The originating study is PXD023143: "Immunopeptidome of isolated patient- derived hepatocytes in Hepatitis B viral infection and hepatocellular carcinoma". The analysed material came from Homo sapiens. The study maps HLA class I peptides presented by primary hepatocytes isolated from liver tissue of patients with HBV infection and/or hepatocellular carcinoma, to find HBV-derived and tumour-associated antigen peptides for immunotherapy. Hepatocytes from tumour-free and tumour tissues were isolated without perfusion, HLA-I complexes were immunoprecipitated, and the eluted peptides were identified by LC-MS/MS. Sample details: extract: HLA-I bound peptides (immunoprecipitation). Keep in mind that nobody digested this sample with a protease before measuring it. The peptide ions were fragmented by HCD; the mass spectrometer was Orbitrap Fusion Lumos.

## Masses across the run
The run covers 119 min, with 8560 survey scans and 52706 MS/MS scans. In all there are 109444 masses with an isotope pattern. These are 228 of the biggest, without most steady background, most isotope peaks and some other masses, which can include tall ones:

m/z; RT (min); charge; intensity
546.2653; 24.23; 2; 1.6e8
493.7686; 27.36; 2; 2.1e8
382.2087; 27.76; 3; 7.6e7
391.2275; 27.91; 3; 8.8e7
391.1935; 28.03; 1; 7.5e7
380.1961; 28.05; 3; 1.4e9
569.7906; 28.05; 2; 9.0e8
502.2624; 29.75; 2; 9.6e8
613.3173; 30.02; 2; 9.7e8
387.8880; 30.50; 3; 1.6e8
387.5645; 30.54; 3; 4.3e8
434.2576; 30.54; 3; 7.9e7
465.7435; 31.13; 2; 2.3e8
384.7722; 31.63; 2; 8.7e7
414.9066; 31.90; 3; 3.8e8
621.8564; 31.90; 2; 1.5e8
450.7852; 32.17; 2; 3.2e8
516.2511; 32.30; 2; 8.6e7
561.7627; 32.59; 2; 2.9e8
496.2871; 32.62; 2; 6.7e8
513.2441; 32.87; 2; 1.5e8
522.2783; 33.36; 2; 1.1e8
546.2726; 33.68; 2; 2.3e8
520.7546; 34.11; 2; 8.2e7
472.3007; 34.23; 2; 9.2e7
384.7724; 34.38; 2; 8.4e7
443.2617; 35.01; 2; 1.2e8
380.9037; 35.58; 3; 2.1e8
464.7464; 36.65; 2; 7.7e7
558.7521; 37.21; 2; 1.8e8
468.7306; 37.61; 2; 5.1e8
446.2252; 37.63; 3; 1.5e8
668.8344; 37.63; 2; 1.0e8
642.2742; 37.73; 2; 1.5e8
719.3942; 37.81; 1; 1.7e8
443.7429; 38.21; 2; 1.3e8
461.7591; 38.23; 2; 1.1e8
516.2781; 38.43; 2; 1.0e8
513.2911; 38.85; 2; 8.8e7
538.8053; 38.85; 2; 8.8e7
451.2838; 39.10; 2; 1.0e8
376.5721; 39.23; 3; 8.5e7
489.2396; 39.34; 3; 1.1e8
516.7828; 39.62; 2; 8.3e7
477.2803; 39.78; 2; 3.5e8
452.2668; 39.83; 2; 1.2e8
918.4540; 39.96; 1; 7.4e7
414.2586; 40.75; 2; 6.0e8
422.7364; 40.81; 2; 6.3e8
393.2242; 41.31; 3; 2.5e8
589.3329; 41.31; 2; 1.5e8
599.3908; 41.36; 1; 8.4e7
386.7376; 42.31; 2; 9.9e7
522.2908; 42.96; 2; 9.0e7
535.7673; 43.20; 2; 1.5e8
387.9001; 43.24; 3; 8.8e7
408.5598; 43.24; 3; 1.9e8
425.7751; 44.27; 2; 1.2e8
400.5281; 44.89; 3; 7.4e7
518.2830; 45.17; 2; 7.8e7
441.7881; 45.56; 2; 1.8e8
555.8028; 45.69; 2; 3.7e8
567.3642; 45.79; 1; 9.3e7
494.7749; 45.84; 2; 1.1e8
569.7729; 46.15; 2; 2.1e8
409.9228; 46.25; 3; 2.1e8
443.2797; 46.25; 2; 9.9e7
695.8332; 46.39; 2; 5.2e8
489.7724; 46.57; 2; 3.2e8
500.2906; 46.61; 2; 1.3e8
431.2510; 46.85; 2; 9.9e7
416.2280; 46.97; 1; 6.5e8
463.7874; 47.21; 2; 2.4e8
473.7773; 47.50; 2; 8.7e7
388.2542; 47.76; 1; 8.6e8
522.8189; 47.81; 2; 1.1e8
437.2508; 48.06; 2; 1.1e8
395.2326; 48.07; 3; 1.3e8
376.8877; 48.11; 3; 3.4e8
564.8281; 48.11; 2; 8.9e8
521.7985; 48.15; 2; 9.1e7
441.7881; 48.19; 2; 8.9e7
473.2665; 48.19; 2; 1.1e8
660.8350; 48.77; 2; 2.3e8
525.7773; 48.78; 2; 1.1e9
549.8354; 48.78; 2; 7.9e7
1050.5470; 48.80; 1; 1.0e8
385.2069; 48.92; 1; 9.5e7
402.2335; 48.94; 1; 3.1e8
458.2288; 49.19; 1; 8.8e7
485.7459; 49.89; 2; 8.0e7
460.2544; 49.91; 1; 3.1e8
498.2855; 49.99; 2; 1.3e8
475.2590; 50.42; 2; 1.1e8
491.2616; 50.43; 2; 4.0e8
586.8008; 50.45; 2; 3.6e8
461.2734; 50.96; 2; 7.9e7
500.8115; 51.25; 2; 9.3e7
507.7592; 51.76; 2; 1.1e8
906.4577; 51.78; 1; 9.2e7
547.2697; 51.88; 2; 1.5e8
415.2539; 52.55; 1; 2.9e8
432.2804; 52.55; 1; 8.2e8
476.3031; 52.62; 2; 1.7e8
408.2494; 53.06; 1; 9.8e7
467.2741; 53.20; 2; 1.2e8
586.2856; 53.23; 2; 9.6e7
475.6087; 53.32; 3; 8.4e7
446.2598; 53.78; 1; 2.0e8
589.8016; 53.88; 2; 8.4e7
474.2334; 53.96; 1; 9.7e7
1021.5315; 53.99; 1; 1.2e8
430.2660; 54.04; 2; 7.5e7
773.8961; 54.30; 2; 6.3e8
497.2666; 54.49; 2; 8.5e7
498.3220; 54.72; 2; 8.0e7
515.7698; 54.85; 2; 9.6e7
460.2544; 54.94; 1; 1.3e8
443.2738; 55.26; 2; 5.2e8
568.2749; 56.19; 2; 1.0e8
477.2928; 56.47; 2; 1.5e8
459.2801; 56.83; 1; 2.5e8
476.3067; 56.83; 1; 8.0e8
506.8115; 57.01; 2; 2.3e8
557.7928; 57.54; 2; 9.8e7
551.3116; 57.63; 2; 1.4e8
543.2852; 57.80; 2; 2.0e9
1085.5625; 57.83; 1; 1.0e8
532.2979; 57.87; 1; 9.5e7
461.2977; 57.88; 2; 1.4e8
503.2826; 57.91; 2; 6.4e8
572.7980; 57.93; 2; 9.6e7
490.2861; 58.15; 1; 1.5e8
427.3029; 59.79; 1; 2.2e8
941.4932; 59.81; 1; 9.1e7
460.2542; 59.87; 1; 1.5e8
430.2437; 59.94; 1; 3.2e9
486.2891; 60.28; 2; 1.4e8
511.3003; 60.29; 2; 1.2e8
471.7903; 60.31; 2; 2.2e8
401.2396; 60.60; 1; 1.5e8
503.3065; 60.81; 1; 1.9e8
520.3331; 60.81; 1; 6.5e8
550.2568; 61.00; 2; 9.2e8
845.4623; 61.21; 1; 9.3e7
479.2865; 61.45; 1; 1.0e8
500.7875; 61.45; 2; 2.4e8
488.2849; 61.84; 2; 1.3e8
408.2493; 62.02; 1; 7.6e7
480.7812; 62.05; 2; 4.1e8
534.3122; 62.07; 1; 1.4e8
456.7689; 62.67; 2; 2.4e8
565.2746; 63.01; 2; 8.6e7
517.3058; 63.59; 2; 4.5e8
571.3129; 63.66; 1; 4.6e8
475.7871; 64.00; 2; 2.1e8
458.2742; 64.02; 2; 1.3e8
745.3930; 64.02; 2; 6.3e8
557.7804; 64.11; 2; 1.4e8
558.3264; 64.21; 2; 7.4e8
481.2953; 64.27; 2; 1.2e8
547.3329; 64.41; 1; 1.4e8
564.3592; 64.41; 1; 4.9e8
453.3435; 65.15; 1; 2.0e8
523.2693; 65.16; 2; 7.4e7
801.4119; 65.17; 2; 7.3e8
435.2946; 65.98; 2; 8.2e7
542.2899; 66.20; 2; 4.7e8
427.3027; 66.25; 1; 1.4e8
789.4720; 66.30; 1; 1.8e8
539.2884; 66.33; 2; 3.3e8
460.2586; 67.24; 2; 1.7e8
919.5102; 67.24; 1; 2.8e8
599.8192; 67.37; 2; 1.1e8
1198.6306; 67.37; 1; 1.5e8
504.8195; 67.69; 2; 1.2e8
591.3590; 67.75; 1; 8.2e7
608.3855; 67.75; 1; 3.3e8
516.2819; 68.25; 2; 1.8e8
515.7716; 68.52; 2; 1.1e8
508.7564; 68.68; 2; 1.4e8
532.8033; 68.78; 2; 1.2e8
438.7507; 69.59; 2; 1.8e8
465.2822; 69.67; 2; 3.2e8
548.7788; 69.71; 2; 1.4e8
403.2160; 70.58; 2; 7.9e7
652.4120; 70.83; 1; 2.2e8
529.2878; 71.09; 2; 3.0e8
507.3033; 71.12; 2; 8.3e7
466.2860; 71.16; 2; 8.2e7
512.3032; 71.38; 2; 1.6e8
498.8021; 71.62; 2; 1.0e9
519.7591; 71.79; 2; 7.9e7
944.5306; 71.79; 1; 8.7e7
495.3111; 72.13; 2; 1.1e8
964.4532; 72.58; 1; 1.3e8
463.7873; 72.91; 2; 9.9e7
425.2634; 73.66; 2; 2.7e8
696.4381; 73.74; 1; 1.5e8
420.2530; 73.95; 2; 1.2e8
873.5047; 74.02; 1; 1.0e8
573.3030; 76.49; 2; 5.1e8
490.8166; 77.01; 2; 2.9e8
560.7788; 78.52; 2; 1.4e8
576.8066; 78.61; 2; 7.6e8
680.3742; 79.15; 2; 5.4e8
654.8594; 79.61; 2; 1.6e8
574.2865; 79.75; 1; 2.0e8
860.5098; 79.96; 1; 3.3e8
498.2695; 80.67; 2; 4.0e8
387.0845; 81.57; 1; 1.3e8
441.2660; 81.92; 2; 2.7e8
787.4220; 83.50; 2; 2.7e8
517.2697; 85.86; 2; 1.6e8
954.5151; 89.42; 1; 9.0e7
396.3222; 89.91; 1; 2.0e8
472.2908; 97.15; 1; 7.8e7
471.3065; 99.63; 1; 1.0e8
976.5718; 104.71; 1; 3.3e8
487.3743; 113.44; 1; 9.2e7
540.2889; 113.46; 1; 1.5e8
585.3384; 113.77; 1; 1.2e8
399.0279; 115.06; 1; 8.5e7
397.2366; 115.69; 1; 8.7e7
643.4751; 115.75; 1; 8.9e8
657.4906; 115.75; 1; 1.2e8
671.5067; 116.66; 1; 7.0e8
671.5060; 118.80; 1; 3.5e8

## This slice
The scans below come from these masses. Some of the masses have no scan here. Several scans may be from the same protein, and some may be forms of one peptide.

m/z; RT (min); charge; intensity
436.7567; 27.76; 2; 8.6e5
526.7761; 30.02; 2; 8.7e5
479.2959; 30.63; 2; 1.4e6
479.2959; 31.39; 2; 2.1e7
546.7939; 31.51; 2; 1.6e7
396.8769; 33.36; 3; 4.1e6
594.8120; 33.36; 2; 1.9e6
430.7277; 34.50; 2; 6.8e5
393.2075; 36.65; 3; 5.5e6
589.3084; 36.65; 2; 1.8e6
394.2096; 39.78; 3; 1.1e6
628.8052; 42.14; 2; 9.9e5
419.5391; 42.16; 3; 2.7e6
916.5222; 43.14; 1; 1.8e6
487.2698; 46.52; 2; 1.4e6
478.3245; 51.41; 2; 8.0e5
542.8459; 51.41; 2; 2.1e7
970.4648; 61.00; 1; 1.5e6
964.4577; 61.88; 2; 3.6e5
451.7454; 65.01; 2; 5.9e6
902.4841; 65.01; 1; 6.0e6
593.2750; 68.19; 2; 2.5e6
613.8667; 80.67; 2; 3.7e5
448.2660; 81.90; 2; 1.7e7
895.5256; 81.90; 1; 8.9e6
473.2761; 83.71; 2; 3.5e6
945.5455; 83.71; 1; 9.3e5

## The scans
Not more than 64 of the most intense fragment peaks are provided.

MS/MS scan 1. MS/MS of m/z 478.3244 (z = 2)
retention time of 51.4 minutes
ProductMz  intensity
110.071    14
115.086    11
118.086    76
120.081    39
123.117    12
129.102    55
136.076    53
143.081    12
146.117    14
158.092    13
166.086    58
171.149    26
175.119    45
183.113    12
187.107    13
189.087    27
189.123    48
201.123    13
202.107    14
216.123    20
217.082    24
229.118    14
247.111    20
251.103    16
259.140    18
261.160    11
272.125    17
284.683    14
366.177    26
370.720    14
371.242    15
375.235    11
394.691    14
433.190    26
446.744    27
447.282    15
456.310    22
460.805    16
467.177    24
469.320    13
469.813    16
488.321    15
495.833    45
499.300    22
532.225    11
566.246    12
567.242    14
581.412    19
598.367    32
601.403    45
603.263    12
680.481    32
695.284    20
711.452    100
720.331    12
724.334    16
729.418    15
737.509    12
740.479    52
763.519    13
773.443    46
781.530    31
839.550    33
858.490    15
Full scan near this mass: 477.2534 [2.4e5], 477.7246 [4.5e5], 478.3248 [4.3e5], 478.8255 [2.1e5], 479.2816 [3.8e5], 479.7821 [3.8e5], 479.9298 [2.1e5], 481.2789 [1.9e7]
Ions assigned:
- 175.119: y1
- 375.235: y3
- 488.321: y4
- 601.403: y5
- 581.412: b5
- 680.481: b6
- 781.530: b7
- 158.092: y1-NH3
- 259.140: y2-NH3
- 740.479: y6-NH3
- 839.550: y7-NH3
- 763.519: b7-H2O
- 171.149: a2
- 469.320: precursor-H2O^2
- 469.813: precursor-NH3^2
Possible peptides: {"VVRLLVTR": 0.99}
Source protein: Tax1-binding protein 3 (TAX1BP3, O14907)

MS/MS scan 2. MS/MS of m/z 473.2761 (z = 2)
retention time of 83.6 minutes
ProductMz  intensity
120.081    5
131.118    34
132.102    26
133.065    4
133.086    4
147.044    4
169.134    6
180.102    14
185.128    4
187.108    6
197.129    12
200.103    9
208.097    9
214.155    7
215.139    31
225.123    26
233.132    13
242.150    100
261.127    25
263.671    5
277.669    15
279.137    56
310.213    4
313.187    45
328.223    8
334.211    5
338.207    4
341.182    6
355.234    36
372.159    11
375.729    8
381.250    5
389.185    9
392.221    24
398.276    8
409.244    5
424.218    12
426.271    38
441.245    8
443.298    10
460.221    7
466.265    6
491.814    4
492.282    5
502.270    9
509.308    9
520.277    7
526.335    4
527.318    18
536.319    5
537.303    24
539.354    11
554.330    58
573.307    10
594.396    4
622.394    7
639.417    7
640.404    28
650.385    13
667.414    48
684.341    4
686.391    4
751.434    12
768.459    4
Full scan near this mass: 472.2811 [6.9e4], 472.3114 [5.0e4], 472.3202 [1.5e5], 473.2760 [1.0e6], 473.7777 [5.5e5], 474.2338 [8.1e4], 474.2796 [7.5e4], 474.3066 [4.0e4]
Ions assigned:
- 132.102: y1
- 279.137: y2
- 392.221: y3
- 520.277: y4
- 242.150: b2
- 355.234: b3
- 426.271: b4
- 554.330: b5
- 667.414: b6
- 215.139: y2-CH4SO
- 261.127: y2-H2O
- 328.223: y3-CH4SO
- 502.270: y4-H2O
- 527.318: y5-CH4SO
- 640.404: y6-CH4SO
- 768.459: y7-CH4SO
- 225.123: b2-NH3
- 338.207: b3-NH3
- 409.244: b4-NH3
- 536.319: b5-H2O
- 537.303: b5-NH3
- 650.385: b6-NH3
- 214.155: a2
- 398.276: a4
- 526.335: a5
- 639.417: a6
- 185.128: internal-LA
- 200.103: internal-AQ
- 313.187: internal-QLA
- 389.185: internal-QLM(+15.99)
- 441.245: internal-QLAQ
- 460.221: internal-AQLM(+15.99)
Possible peptides: {"LQLAQLM(+15.99)I": 0.99}
Source protein: Solute carrier organic anion transporter family member 2B1 (SLCO2B1, O94956)

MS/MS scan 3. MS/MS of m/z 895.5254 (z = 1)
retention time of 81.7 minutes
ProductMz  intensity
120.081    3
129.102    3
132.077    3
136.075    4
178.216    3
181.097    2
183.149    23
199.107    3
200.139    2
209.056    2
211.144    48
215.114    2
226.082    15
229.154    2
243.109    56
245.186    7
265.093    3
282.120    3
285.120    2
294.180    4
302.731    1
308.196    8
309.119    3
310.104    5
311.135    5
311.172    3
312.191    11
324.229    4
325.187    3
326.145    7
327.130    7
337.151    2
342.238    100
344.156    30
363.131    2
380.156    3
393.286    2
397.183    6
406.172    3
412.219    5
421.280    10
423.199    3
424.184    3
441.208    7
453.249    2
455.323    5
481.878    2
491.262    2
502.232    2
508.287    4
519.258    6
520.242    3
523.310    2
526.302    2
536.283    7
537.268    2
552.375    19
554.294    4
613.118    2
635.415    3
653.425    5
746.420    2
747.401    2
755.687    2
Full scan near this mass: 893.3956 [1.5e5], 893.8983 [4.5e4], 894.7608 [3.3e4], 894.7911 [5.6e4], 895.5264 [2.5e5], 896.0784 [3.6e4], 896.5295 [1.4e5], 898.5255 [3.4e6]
Ions assigned:
- 245.186: y2
- 342.238: y3
- 455.323: y4
- 552.375: y5
- 653.425: y6
- 243.109: b2
- 344.156: b3
- 441.208: b4
- 554.294: b5
- 324.229: y3-H2O
- 635.415: y6-H2O
- 423.199: b4-H2O
- 424.184: b4-NH3
- 536.283: b5-H2O
- 537.268: b5-NH3
- 746.420: b7-H2O
- 747.401: b7-NH3
- 215.114: a2
- 526.302: a5
- 181.097: internal-TP-H2O
- 183.149: internal-PL-CO
- 199.107: internal-TP
- 211.144: internal-PL
- 294.180: internal-TPL-H2O
- 308.196: internal-PLP
- 312.191: internal-TPL
- 421.280: internal-PLPL
Possible peptides: {"NQTPLPLI": 0.99}
Source protein: Transcription initiation factor TFIID subunit 9B (TAF9B, Q9HBM6) (or a close relative)

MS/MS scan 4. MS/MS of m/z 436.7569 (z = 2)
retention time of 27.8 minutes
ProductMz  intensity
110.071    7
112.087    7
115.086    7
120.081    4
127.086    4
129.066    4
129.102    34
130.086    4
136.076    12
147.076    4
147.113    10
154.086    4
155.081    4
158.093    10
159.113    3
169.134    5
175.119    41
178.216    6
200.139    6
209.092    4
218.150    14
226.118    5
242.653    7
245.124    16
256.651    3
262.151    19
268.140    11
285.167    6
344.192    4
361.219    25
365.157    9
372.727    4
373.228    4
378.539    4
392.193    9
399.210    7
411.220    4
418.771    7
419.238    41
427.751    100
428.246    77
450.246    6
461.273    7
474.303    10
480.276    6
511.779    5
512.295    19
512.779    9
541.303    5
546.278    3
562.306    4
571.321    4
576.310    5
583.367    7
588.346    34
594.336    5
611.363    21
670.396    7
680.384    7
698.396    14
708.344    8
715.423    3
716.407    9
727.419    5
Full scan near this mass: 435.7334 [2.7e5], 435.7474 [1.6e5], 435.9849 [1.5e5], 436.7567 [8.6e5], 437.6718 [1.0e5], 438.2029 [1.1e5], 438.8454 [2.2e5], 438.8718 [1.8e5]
Ions assigned:
- 175.119: y1
- 262.151: y2
- 361.219: y3
- 474.303: y4
- 588.346: y5
- 372.727: y6^2
- 285.167: b2
- 399.210: b3
- 512.295: b4
- 256.651: b4^2
- 611.363: b5
- 698.396: b6
- 158.093: y1-NH3
- 245.124: y2-NH3
- 344.192: y3-NH3
- 571.321: y5-NH3
- 727.419: y6-NH3
- 268.140: b2-NH3
- 594.336: b5-NH3
- 680.384: b6-H2O
- 583.367: a5
- 670.396: a6
- 427.751: precursor-H2O^2
- 428.246: precursor-NH3^2
- 112.087: imm. R-NH3
Possible peptides: {"QRNIVSR": 0.90}

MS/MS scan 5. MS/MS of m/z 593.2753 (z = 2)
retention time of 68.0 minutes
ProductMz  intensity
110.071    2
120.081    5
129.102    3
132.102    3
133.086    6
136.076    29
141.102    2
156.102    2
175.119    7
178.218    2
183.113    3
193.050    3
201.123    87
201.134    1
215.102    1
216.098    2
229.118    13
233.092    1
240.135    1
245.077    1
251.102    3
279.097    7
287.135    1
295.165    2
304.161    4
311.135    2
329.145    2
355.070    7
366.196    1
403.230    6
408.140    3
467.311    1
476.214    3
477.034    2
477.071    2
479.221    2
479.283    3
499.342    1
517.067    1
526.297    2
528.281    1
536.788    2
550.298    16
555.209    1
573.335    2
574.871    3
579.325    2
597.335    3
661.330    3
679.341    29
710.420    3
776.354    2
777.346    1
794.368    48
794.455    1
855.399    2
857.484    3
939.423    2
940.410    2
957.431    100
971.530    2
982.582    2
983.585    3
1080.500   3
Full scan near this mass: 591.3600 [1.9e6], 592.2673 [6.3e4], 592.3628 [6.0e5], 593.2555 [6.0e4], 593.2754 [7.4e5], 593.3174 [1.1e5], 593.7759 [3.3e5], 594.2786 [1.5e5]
Ions assigned:
- 175.119: y1
- 304.161: y2
- 403.230: y3
- 550.298: y4
- 679.341: y5
- 794.368: y6
- 957.431: y7
- 479.221: y7^2
- 229.118: b2
- 287.135: y2-NH3
- 661.330: y5-H2O
- 776.354: y6-H2O
- 777.346: y6-NH3
- 939.423: y7-H2O
- 940.410: y7-NH3
- 201.123: a2
- 245.077: internal-DE
- 251.102: internal-YD-CO
- 279.097: internal-YD
- 408.140: internal-YDE
- 555.209: internal-YDEF
- 120.081: imm. F
- 136.076: imm. Y
Possible peptides: {"DIYDEFVER": 0.99}
Source protein: Aldehyde dehydrogenase, mitochondrial (ALDH2, P05091)

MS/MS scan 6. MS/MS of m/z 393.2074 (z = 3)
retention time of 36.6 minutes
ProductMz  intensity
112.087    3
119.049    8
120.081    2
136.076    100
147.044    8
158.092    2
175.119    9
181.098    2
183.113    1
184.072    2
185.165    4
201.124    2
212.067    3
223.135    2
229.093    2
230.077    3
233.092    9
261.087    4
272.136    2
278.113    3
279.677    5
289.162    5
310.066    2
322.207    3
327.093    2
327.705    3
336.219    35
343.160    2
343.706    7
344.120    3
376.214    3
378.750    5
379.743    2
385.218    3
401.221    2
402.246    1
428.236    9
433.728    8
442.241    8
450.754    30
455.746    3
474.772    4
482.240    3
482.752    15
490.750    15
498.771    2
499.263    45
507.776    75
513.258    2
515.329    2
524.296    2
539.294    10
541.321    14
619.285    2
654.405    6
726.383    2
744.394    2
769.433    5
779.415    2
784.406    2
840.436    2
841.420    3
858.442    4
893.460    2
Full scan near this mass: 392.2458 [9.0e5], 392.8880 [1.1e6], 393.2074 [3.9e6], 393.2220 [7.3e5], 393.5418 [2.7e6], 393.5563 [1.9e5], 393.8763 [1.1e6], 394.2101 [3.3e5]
Ions assigned:
- 175.119: y1
- 289.162: y2
- 223.135: y3^2
- 279.677: y4^2
- 336.219: y5^2
- 450.754: y7^2
- 507.776: y8^2
- 278.113: b2
- 158.092: y1-NH3
- 272.136: y2-NH3
- 428.236: y3-NH3
- 541.321: y4-NH3
- 654.405: y5-NH3
- 327.705: y5-NH3^2
- 769.433: y6-NH3
- 385.218: y6-NH3^2
- 442.241: y7-NH3^2
- 498.771: y8-H2O^2
- 499.263: y8-NH3^2
- 261.087: b2-NH3
- 229.093: internal-NN
- 230.077: internal-ND
- 343.160: internal-NDL
- 344.120: internal-NND
- 112.087: imm. R-NH3
- 136.076: imm. Y
Possible peptides: {"YNNDLLRNR": 0.99}
Source protein: Solute carrier organic anion transporter family member 2B1 (SLCO2B1, O94956)

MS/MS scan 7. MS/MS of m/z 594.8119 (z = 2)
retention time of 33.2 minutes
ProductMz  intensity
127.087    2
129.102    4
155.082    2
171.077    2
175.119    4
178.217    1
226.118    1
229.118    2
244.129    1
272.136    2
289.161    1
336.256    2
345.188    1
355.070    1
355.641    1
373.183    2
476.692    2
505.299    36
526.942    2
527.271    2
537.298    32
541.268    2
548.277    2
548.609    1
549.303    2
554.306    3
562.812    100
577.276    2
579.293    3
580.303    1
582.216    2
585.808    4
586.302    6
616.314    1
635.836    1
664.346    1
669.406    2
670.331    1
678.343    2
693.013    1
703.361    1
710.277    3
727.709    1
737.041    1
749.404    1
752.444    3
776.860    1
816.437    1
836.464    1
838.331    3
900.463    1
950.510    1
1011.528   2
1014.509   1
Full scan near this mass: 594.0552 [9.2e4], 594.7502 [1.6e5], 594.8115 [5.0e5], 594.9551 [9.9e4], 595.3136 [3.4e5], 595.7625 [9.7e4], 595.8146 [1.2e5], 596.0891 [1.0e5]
Ions assigned:
- 175.119: y1
- 289.161: y2
- 669.406: y6
- 816.437: y7
- 537.298: y9^2
- 373.183: b3
- 900.463: b8
- 1014.509: b9
- 272.136: y2-NH3
- 752.444: y7-CH4SO
- 505.299: y9-CH4SO^2
- 836.464: b8-CH4SO
- 950.510: b9-CH4SO
- 345.188: a3
- 562.812: precursor-CH4SO^2
- 585.808: precursor-H2O^2
- 586.302: precursor-NH3^2
Possible peptides: {"DTRM(+15.99)GPLINR": 0.99}
Source protein: 4-trimethylaminobutyraldehyde dehydrogenase (ALDH9A1, P49189)

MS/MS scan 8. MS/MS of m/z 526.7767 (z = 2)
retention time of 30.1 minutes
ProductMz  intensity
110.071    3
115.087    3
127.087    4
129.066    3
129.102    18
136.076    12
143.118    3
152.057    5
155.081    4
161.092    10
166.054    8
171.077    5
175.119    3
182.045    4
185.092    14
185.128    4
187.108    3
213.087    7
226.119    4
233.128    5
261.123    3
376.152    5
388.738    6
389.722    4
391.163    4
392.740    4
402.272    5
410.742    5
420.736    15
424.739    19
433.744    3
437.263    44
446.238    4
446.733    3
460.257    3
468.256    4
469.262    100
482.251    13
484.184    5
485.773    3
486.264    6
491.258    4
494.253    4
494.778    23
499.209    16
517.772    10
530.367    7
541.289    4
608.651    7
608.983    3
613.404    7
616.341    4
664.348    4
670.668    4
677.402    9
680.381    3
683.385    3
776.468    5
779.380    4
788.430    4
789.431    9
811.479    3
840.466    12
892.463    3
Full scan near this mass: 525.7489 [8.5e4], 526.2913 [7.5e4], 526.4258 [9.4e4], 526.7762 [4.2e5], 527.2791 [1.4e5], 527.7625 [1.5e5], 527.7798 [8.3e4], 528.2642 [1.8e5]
Ions assigned:
- 161.092: y2
- 402.272: y4
- 530.367: y5
- 677.402: y6
- 840.466: y7
- 420.736: y7^2
- 469.262: y8^2
- 213.087: b2
- 376.152: b3
- 779.380: b6
- 892.463: b7
- 446.733: b7^2
- 482.251: b8^2
- 613.404: y6-CH4SO
- 776.468: y7-CH4SO
- 388.738: y7-CH4SO^2
- 437.263: y8-CH4SO^2
- 185.092: a2
- 494.778: precursor-CH4SO^2
- 517.772: precursor-H2O^2
- 185.128: internal-LA
- 233.128: internal-PY-CO
- 261.123: internal-PY
- 664.348: internal-PYM(+15.99)KK
- 136.076: imm. Y
Possible peptides: {"DPYM(+15.99)KKLAA": 0.99}
Source protein: Arf-GAP with coiled-coil, ANK repeat and PH domain-containing protein 3 (ACAP3, Q96P50)

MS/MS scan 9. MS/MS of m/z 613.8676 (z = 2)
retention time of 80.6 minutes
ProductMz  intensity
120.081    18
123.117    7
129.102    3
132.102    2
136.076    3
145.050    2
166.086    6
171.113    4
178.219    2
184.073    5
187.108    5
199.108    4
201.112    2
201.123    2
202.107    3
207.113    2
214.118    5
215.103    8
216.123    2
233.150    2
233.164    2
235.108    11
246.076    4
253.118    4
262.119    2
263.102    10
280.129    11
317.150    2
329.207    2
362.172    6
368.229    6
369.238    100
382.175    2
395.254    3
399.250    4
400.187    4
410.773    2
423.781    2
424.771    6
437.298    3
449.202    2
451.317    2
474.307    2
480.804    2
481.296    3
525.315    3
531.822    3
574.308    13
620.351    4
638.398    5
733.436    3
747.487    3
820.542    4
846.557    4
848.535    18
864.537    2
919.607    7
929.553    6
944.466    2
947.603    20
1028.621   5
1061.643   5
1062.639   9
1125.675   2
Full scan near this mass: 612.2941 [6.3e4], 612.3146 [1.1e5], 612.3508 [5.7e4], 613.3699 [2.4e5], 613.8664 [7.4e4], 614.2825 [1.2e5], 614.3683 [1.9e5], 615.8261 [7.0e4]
Ions assigned:
- 166.086: y1
- 280.129: y2
- 929.553: y8
- 1028.621: y9
- 1125.675: y10
- 199.108: b2
- 525.315: b5
- 638.398: b6
- 368.229: b7^2
- 848.535: b8
- 424.771: b8^2
- 947.603: b9
- 474.307: b9^2
- 1061.643: b10
- 262.119: y2-H2O
- 263.102: y2-NH3
- 362.172: y3-NH3
- 171.113: a2
- 820.542: a8
- 919.607: a9
- 120.081: imm. F
Possible peptides: {"TPVARLPIVNF": 0.99}
Source protein: Extracellular matrix protein 2 (ECM2, O94769)

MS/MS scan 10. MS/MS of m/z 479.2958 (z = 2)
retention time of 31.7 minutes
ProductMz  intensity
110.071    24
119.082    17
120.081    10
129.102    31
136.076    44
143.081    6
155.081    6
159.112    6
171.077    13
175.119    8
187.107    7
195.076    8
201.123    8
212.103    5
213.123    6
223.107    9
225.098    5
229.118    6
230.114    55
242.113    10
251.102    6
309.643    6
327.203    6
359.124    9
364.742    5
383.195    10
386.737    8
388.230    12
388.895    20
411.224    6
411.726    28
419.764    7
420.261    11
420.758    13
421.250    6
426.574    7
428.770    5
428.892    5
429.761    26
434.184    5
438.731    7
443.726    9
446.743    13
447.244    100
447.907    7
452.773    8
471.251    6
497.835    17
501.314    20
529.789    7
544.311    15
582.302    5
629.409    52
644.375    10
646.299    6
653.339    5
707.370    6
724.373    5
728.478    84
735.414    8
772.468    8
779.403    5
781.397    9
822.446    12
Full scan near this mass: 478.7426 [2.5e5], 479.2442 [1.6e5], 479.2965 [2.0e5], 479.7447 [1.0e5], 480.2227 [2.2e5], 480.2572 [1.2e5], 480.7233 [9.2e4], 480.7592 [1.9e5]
Ions assigned:
- 388.230: y3
- 501.314: y4
- 629.409: y5
- 728.478: y6
- 364.742: y6^2
- 428.770: y7^2
- 230.114: b2
- 420.758: b7^2
- 420.261: y7-NH3^2
- 212.103: b2-H2O
Possible peptides: {"TQVKLRNV": 0.75, "TQVKIRNV": 0.25}
Source protein: Membrane-associated phosphatidylinositol transfer protein 3 (PITPNM3, Q9BZ71) (or a close relative)

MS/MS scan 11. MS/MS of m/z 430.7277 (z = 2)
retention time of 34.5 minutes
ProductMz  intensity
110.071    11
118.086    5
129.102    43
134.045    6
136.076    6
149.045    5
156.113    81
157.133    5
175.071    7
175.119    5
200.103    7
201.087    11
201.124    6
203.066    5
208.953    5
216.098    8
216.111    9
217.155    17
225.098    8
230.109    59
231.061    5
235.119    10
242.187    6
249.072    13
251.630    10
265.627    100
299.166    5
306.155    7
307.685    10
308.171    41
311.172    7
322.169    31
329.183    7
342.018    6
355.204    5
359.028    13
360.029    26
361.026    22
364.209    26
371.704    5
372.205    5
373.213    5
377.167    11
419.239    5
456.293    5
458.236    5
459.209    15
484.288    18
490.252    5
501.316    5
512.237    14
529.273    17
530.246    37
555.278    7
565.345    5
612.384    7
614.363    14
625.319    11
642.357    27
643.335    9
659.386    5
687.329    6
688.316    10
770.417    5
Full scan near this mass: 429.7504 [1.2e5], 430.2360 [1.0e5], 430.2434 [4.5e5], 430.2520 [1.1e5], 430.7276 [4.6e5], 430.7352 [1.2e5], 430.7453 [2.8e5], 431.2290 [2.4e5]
Ions assigned: nothing assigned
Possible peptides: no peptide assigned

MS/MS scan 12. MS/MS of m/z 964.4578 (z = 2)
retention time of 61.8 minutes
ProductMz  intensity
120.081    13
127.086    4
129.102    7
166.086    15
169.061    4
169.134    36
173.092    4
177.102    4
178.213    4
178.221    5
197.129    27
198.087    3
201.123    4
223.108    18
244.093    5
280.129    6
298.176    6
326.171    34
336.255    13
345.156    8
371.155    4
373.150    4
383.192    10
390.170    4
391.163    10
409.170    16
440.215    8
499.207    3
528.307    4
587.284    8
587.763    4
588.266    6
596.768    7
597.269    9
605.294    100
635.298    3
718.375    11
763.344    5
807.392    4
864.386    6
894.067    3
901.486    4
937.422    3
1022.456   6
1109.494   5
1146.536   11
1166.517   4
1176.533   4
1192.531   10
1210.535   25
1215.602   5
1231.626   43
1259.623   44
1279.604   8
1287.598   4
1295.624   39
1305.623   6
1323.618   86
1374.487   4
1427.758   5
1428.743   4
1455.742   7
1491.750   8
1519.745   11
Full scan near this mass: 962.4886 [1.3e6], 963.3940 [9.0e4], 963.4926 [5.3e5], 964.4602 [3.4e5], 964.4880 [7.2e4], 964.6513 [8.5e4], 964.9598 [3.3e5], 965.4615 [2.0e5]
Ions assigned:
- 166.086: y1
- 223.108: y2
- 280.129: y3
- 409.170: y4
- 605.294: y6
- 718.375: y7
- 201.123: b2
- 763.344: b7
- 864.386: b8
- 1022.456: b10
- 1109.494: b11
- 1210.535: b12
- 1323.618: b13
- 1519.745: b15
- 391.163: y4-H2O
- 587.284: y6-H2O
- 1146.536: b12-CH4SO
- 1192.531: b12-H2O
- 596.768: b12-H2O^2
- 1259.623: b13-CH4SO
- 1305.623: b13-H2O
- 1455.742: b15-CH4SO
- 1295.624: a13
- 1491.750: a15
- 169.134: internal-PV-CO
- 197.129: internal-PV
- 244.093: internal-EGG
- 326.171: internal-PVE
- 383.192: internal-PVEG
- 440.215: internal-PVEGG
- 120.081: imm. F
- 597.269: b12-H2O^2 isotope
Possible peptides: {"LSDRSGM(+15.99)TTGSTLPVEGGF": 0.99}
Source protein: L-xylulose reductase (DCXR, Q7Z4W1)

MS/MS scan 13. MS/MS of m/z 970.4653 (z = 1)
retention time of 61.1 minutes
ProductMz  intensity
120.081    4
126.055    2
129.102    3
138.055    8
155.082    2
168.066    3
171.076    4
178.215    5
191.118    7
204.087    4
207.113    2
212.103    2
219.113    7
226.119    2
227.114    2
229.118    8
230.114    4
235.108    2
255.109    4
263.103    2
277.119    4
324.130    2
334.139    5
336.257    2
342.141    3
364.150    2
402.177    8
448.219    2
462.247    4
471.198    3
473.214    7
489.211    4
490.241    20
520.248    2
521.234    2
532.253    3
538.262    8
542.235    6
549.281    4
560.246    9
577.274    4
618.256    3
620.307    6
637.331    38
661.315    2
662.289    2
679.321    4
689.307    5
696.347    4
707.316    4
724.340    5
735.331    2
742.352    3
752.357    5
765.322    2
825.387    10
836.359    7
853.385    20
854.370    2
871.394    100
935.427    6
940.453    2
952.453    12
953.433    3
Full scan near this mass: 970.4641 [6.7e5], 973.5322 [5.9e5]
Ions assigned:
- 637.331: y5
- 752.357: y6
- 219.113: b2
- 334.139: b3
- 490.241: b4
- 577.274: b5
- 724.340: b6
- 853.385: b7
- 229.118: y2-H2O
- 620.307: y5-NH3
- 735.331: y6-NH3
- 473.214: b4-NH3
- 560.246: b5-NH3
- 707.316: b6-NH3
- 836.359: b7-NH3
- 191.118: a2
- 462.247: a4
- 549.281: a5
- 696.347: a6
- 825.387: a7
- 952.453: precursor-H2O
- 953.433: precursor-NH3
- 364.150: internal-SFE
- 520.248: internal-RSFE
- 120.081: imm. F
Possible peptides: {"AFDRSFEV": 0.99}
Source protein: L-xylulose reductase (DCXR, Q7Z4W1)

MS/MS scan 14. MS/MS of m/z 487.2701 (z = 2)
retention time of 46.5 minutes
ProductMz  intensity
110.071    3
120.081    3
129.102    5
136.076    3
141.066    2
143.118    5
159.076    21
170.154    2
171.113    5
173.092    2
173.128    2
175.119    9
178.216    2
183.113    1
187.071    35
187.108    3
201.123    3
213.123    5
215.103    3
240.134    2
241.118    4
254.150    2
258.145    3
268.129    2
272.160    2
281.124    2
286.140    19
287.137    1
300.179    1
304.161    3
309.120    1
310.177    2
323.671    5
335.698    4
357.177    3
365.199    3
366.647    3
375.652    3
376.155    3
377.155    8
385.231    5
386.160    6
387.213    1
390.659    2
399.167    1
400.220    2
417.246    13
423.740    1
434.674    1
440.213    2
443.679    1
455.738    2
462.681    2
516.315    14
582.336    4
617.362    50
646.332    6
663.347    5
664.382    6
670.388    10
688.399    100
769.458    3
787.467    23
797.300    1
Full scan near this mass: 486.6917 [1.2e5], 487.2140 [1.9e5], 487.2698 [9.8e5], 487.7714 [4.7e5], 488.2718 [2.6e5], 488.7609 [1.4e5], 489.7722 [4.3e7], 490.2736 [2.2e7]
Ions assigned:
- 175.119: y1
- 304.161: y2
- 417.246: y3
- 516.315: y4
- 617.362: y5
- 688.399: y6
- 787.467: y7
- 187.071: b2
- 286.140: b3
- 357.177: b4
- 287.137: y2-NH3
- 400.220: y3-NH3
- 300.179: y5-H2O^2
- 335.698: y6-H2O^2
- 769.458: y7-H2O
- 385.231: y7-H2O^2
- 268.129: b3-H2O
- 440.213: b5-H2O
- 159.076: a2
- 258.145: a3
- 143.118: internal-AV-CO
- 171.113: internal-AV
- 173.092: internal-AT
- 173.128: internal-TV-CO
- 183.113: internal-TV-H2O
- 201.123: internal-TV
- 254.150: internal-VAT-H2O
- 272.160: internal-VAT
Possible peptides: {"DAVATVIER": 0.99}
Source protein: Membrane-associated phosphatidylinositol transfer protein 3 (PITPNM3, Q9BZ71)

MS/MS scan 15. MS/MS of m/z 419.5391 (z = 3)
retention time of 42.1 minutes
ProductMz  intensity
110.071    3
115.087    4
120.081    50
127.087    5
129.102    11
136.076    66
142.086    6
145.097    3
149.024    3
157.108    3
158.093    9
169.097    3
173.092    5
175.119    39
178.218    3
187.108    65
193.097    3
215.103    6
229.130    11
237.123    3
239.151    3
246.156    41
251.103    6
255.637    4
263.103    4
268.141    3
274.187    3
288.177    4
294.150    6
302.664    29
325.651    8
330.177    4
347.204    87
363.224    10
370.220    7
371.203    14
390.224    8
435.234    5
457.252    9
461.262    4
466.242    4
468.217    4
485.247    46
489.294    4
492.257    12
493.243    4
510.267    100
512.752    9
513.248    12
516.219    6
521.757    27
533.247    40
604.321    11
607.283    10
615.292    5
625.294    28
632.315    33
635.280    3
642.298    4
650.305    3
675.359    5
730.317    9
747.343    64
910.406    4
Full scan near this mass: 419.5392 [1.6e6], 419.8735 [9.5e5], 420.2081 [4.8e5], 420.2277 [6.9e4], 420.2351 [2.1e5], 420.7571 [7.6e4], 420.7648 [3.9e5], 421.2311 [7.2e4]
Ions assigned:
- 175.119: y1
- 246.156: y2
- 347.204: y3
- 510.267: y4
- 255.637: y4^2
- 625.294: y5
- 521.757: y8^2
- 215.103: b2
- 371.203: b3
- 485.247: b4
- 632.315: b5
- 747.343: b6
- 910.406: b7
- 157.108: y1-H2O
- 158.093: y1-NH3
- 229.130: y2-NH3
- 330.177: y3-NH3
- 492.257: y4-H2O
- 493.243: y4-NH3
- 607.283: y5-H2O
- 512.752: y8-H2O^2
- 513.248: y8-NH3^2
- 468.217: b4-NH3
- 615.292: b5-NH3
- 730.317: b6-NH3
- 187.108: a2
- 457.252: a4
- 604.321: a5
- 145.097: internal-TA-CO
- 173.092: internal-TA
- 263.103: internal-FD
- 370.220: internal-VRN
- 533.247: internal-RNFD
- 120.081: imm. F
- 136.076: imm. Y
Possible peptides: {"DVRNFDYTAR": 0.99}
Source protein: ATP-dependent RNA helicase DHX29 (DHX29, Q7Z478)

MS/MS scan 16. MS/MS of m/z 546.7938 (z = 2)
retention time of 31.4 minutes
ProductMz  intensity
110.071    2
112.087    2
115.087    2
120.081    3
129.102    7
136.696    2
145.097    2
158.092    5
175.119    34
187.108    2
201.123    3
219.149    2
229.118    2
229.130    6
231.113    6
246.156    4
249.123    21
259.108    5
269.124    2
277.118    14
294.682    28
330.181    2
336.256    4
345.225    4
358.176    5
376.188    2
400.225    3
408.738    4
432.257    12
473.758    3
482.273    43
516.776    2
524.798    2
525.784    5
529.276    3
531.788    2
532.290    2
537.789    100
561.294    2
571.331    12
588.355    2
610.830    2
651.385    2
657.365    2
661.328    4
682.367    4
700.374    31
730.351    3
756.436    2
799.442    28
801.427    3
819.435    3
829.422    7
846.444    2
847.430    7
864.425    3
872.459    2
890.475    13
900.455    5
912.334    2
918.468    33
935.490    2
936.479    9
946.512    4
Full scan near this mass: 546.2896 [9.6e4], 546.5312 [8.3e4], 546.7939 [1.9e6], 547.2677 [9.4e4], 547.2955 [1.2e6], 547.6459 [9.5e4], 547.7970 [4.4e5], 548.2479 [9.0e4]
Ions assigned:
- 175.119: y1
- 246.156: y2
- 345.225: y3
- 432.257: y4
- 588.355: y5
- 294.682: y5^2
- 408.738: y7^2
- 482.273: y8^2
- 277.118: b2
- 376.188: b3
- 661.328: b5
- 847.430: b7
- 918.468: b8
- 158.092: y1-NH3
- 229.130: y2-NH3
- 571.331: y5-NH3
- 700.374: y6-NH3
- 799.442: y7-NH3
- 400.225: y7-NH3^2
- 946.512: y8-NH3
- 473.758: y8-NH3^2
- 259.108: b2-H2O
- 358.176: b3-H2O
- 730.351: b6-H2O
- 829.422: b7-H2O
- 900.455: b8-H2O
- 249.123: a2
- 819.435: a7
- 890.475: a8
- 537.789: precursor-H2O^2
- 187.108: internal-SV
- 201.123: internal-VE-CO
- 229.118: internal-VE
- 532.290: internal-FVER
- 112.087: imm. R-NH3
- 120.081: imm. F
Possible peptides: {"EFVERSVAR": 0.99}
Source protein: Aldehyde dehydrogenase, mitochondrial (ALDH2, P05091)

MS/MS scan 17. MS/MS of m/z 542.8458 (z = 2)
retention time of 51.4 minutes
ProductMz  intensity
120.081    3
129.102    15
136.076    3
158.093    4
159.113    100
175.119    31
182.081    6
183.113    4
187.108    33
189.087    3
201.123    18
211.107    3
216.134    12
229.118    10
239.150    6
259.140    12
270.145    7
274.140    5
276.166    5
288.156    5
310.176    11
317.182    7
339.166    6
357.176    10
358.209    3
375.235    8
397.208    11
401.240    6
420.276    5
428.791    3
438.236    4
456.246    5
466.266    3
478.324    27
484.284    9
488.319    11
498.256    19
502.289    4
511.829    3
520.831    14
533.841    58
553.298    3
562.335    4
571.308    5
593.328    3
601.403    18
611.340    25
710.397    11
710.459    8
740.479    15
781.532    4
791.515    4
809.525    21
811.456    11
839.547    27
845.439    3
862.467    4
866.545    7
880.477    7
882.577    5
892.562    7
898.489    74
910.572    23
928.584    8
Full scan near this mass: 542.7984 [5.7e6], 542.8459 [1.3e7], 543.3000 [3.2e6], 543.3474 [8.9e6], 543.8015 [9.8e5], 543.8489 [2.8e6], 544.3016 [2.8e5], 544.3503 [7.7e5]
Against scan 1, the neutral mass is about 129.04 Da heavier. Recurring here: scan 1's y1, y3, y4 and y5. Moved by the same mass: that scan's b5 to 710.459 (b6 here), b6 to 809.525 (b7 here), b7 to 910.572 (b8 here).
Ions assigned:
- 175.119: y1
- 276.166: y2
- 375.235: y3
- 488.319: y4
- 601.403: y5
- 428.791: y7^2
- 478.324: y8^2
- 229.118: b2
- 484.284: b4
- 710.459: b6
- 809.525: b7
- 910.572: b8
- 158.093: y1-NH3
- 259.140: y2-NH3
- 358.209: y3-NH3
- 740.479: y6-NH3
- 839.547: y7-NH3
- 420.276: y7-NH3^2
- 211.107: b2-H2O
- 310.176: b3-H2O
- 791.515: b7-H2O
- 892.562: b8-H2O
- 201.123: a2
- 781.532: a7
- 882.577: a8
- 533.841: precursor-H2O^2
Possible peptides: {"EVVRLLVTR": 0.99}
Source protein: Tax1-binding protein 3 (TAX1BP3, O14907)
Probable second peptide in the scan: SVSTVLTSKY (2+), giving y1 182.081, b2 187.108, b3 274.140, y3 397.208, y4 498.256, y5 611.340, y7 811.456, y8 898.489

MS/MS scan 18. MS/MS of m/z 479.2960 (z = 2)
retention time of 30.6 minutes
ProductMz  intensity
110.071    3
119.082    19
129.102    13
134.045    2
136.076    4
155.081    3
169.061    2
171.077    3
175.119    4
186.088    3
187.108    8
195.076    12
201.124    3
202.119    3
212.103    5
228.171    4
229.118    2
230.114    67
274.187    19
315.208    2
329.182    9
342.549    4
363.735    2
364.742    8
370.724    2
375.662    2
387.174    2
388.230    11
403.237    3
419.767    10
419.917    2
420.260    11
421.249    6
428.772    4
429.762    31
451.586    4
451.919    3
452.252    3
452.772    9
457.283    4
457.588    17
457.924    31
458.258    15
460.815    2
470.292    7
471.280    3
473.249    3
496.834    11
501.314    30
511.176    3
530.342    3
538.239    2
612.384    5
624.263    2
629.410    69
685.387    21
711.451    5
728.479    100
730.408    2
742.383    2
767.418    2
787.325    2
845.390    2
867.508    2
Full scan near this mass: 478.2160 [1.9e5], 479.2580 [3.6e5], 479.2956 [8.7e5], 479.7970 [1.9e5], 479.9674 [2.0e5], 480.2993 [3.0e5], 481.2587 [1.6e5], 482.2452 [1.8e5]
Ions assigned:
- 388.230: y3
- 501.314: y4
- 629.410: y5
- 315.208: y5^2
- 728.479: y6
- 364.742: y6^2
- 428.772: y7^2
- 230.114: b2
- 329.182: b3
- 363.735: b6^2
- 612.384: y5-NH3
- 711.451: y6-NH3
- 420.260: y7-NH3^2
- 212.103: b2-H2O
- 202.119: a2
- 470.292: precursor-H2O^2
- 228.171: internal-VK
Possible peptides: {"TQVKLRNV": 0.75, "TQVKIRNV": 0.25}
Source protein: Membrane-associated phosphatidylinositol transfer protein 3 (PITPNM3, Q9BZ71) (or a close relative)

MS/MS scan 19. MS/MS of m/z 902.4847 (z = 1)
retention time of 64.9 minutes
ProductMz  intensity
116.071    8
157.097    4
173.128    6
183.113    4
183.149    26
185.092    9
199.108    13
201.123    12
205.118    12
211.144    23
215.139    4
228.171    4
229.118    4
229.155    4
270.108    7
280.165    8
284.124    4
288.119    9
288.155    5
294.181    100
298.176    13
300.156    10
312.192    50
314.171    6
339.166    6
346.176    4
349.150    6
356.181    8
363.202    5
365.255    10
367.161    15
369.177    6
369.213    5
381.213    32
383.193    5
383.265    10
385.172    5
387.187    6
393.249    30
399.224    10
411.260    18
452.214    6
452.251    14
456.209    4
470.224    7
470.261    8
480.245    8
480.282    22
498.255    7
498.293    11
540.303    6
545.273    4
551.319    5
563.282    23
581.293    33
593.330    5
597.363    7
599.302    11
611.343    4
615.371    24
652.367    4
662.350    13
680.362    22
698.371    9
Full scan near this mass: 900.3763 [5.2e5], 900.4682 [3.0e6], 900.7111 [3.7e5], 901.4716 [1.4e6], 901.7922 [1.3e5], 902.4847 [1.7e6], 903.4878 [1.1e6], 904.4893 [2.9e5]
Ions assigned:
- 205.118: y2
- 615.371: y6
- 288.119: b3
- 385.172: b4
- 498.255: b5
- 599.302: b6
- 698.371: b7
- 597.363: y6-H2O
- 367.161: b4-H2O
- 480.245: b5-H2O
- 581.293: b6-H2O
- 680.362: b7-H2O
- 470.261: a5
- 280.165: internal-SPL-H2O
- 288.155: internal-TVS
- 294.181: internal-PLT-H2O
- 298.176: internal-SPL
- 312.192: internal-PLT
- 369.213: internal-ASPL
- 399.224: internal-SPLT
- 411.260: internal-PLTV
- 498.293: internal-PLTVS
Possible peptides: {"EASPLTVSV": 0.99}
Source protein: V-type proton ATPase subunit d 1 (ATP6V0D1, P61421)

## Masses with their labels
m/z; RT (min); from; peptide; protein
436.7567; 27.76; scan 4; QRNIVSR; -
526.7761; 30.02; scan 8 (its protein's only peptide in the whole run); DPYM(+15.99)KKLAA; ACAP3 (rests on one peptide)
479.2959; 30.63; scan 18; TQVKLRNV (I or L uncertain); PITPNM3 (or a close relative)
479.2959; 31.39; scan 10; TQVKLRNV (I or L uncertain); PITPNM3 (or a close relative)
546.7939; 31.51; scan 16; EFVERSVAR; ALDH2
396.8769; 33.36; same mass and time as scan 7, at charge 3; DTRM(+15.99)GPLINR; ALDH9A1
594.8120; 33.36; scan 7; DTRM(+15.99)GPLINR; ALDH9A1
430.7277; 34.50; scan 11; no label; -
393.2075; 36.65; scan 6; YNNDLLRNR; SLCO2B1
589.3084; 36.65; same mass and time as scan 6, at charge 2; YNNDLLRNR; SLCO2B1
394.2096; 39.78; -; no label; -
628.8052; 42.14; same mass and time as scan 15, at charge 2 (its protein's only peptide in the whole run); DVRNFDYTAR; DHX29 (rests on one peptide)
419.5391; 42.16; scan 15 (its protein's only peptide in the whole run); DVRNFDYTAR; DHX29 (rests on one peptide)
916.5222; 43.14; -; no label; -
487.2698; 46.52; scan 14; DAVATVIER; PITPNM3
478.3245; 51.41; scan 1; VVRLLVTR; TAX1BP3
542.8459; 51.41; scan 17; EVVRLLVTR; TAX1BP3
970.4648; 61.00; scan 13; AFDRSFEV; DCXR
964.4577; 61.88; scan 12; LSDRSGM(+15.99)TTGSTLPVEGGF; DCXR
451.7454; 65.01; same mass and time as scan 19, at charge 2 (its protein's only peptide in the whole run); EASPLTVSV; ATP6V0D1 (rests on one peptide)
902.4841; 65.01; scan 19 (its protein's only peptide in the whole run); EASPLTVSV; ATP6V0D1 (rests on one peptide)
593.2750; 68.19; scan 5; DIYDEFVER; ALDH2
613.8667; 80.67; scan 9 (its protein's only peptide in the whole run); TPVARLPIVNF; ECM2 (rests on one peptide)
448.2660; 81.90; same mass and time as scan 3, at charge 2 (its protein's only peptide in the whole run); NQTPLPLI; TAF9B (or a close relative) (rests on one peptide)
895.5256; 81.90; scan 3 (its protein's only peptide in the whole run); NQTPLPLI; TAF9B (or a close relative) (rests on one peptide)
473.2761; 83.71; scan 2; LQLAQLM(+15.99)I; SLCO2B1
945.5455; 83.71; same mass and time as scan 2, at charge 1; LQLAQLM(+15.99)I; SLCO2B1

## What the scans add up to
- Scans 1 and 17: 2 peptides of Tax1-binding protein 3 (TAX1BP3, O14907). These scans cover residues 103-111 of its 124 residues.
- Scans 2 and 6: 2 peptides of Solute carrier organic anion transporter family member 2B1 (SLCO2B1, O94956). These scans cover residues 58-65 and 642-650 of its 709 residues.
- Scans 5 and 16: 2 peptides of Aldehyde dehydrogenase, mitochondrial (ALDH2, P05091). These scans cover residues 330-342 of its 517 residues.
- Scans 10, 14 and 18: 2 peptides of Membrane-associated phosphatidylinositol transfer protein 3 (PITPNM3, Q9BZ71). These scans cover residues 231-239 and 625-632 of its 974 residues. 1 of the peptides could also come from a close relative.
- Scans 12 and 13: 2 peptides of L-xylulose reductase (DCXR, Q7Z4W1). These scans cover residues 99-106 and 223-241 of its 244 residues.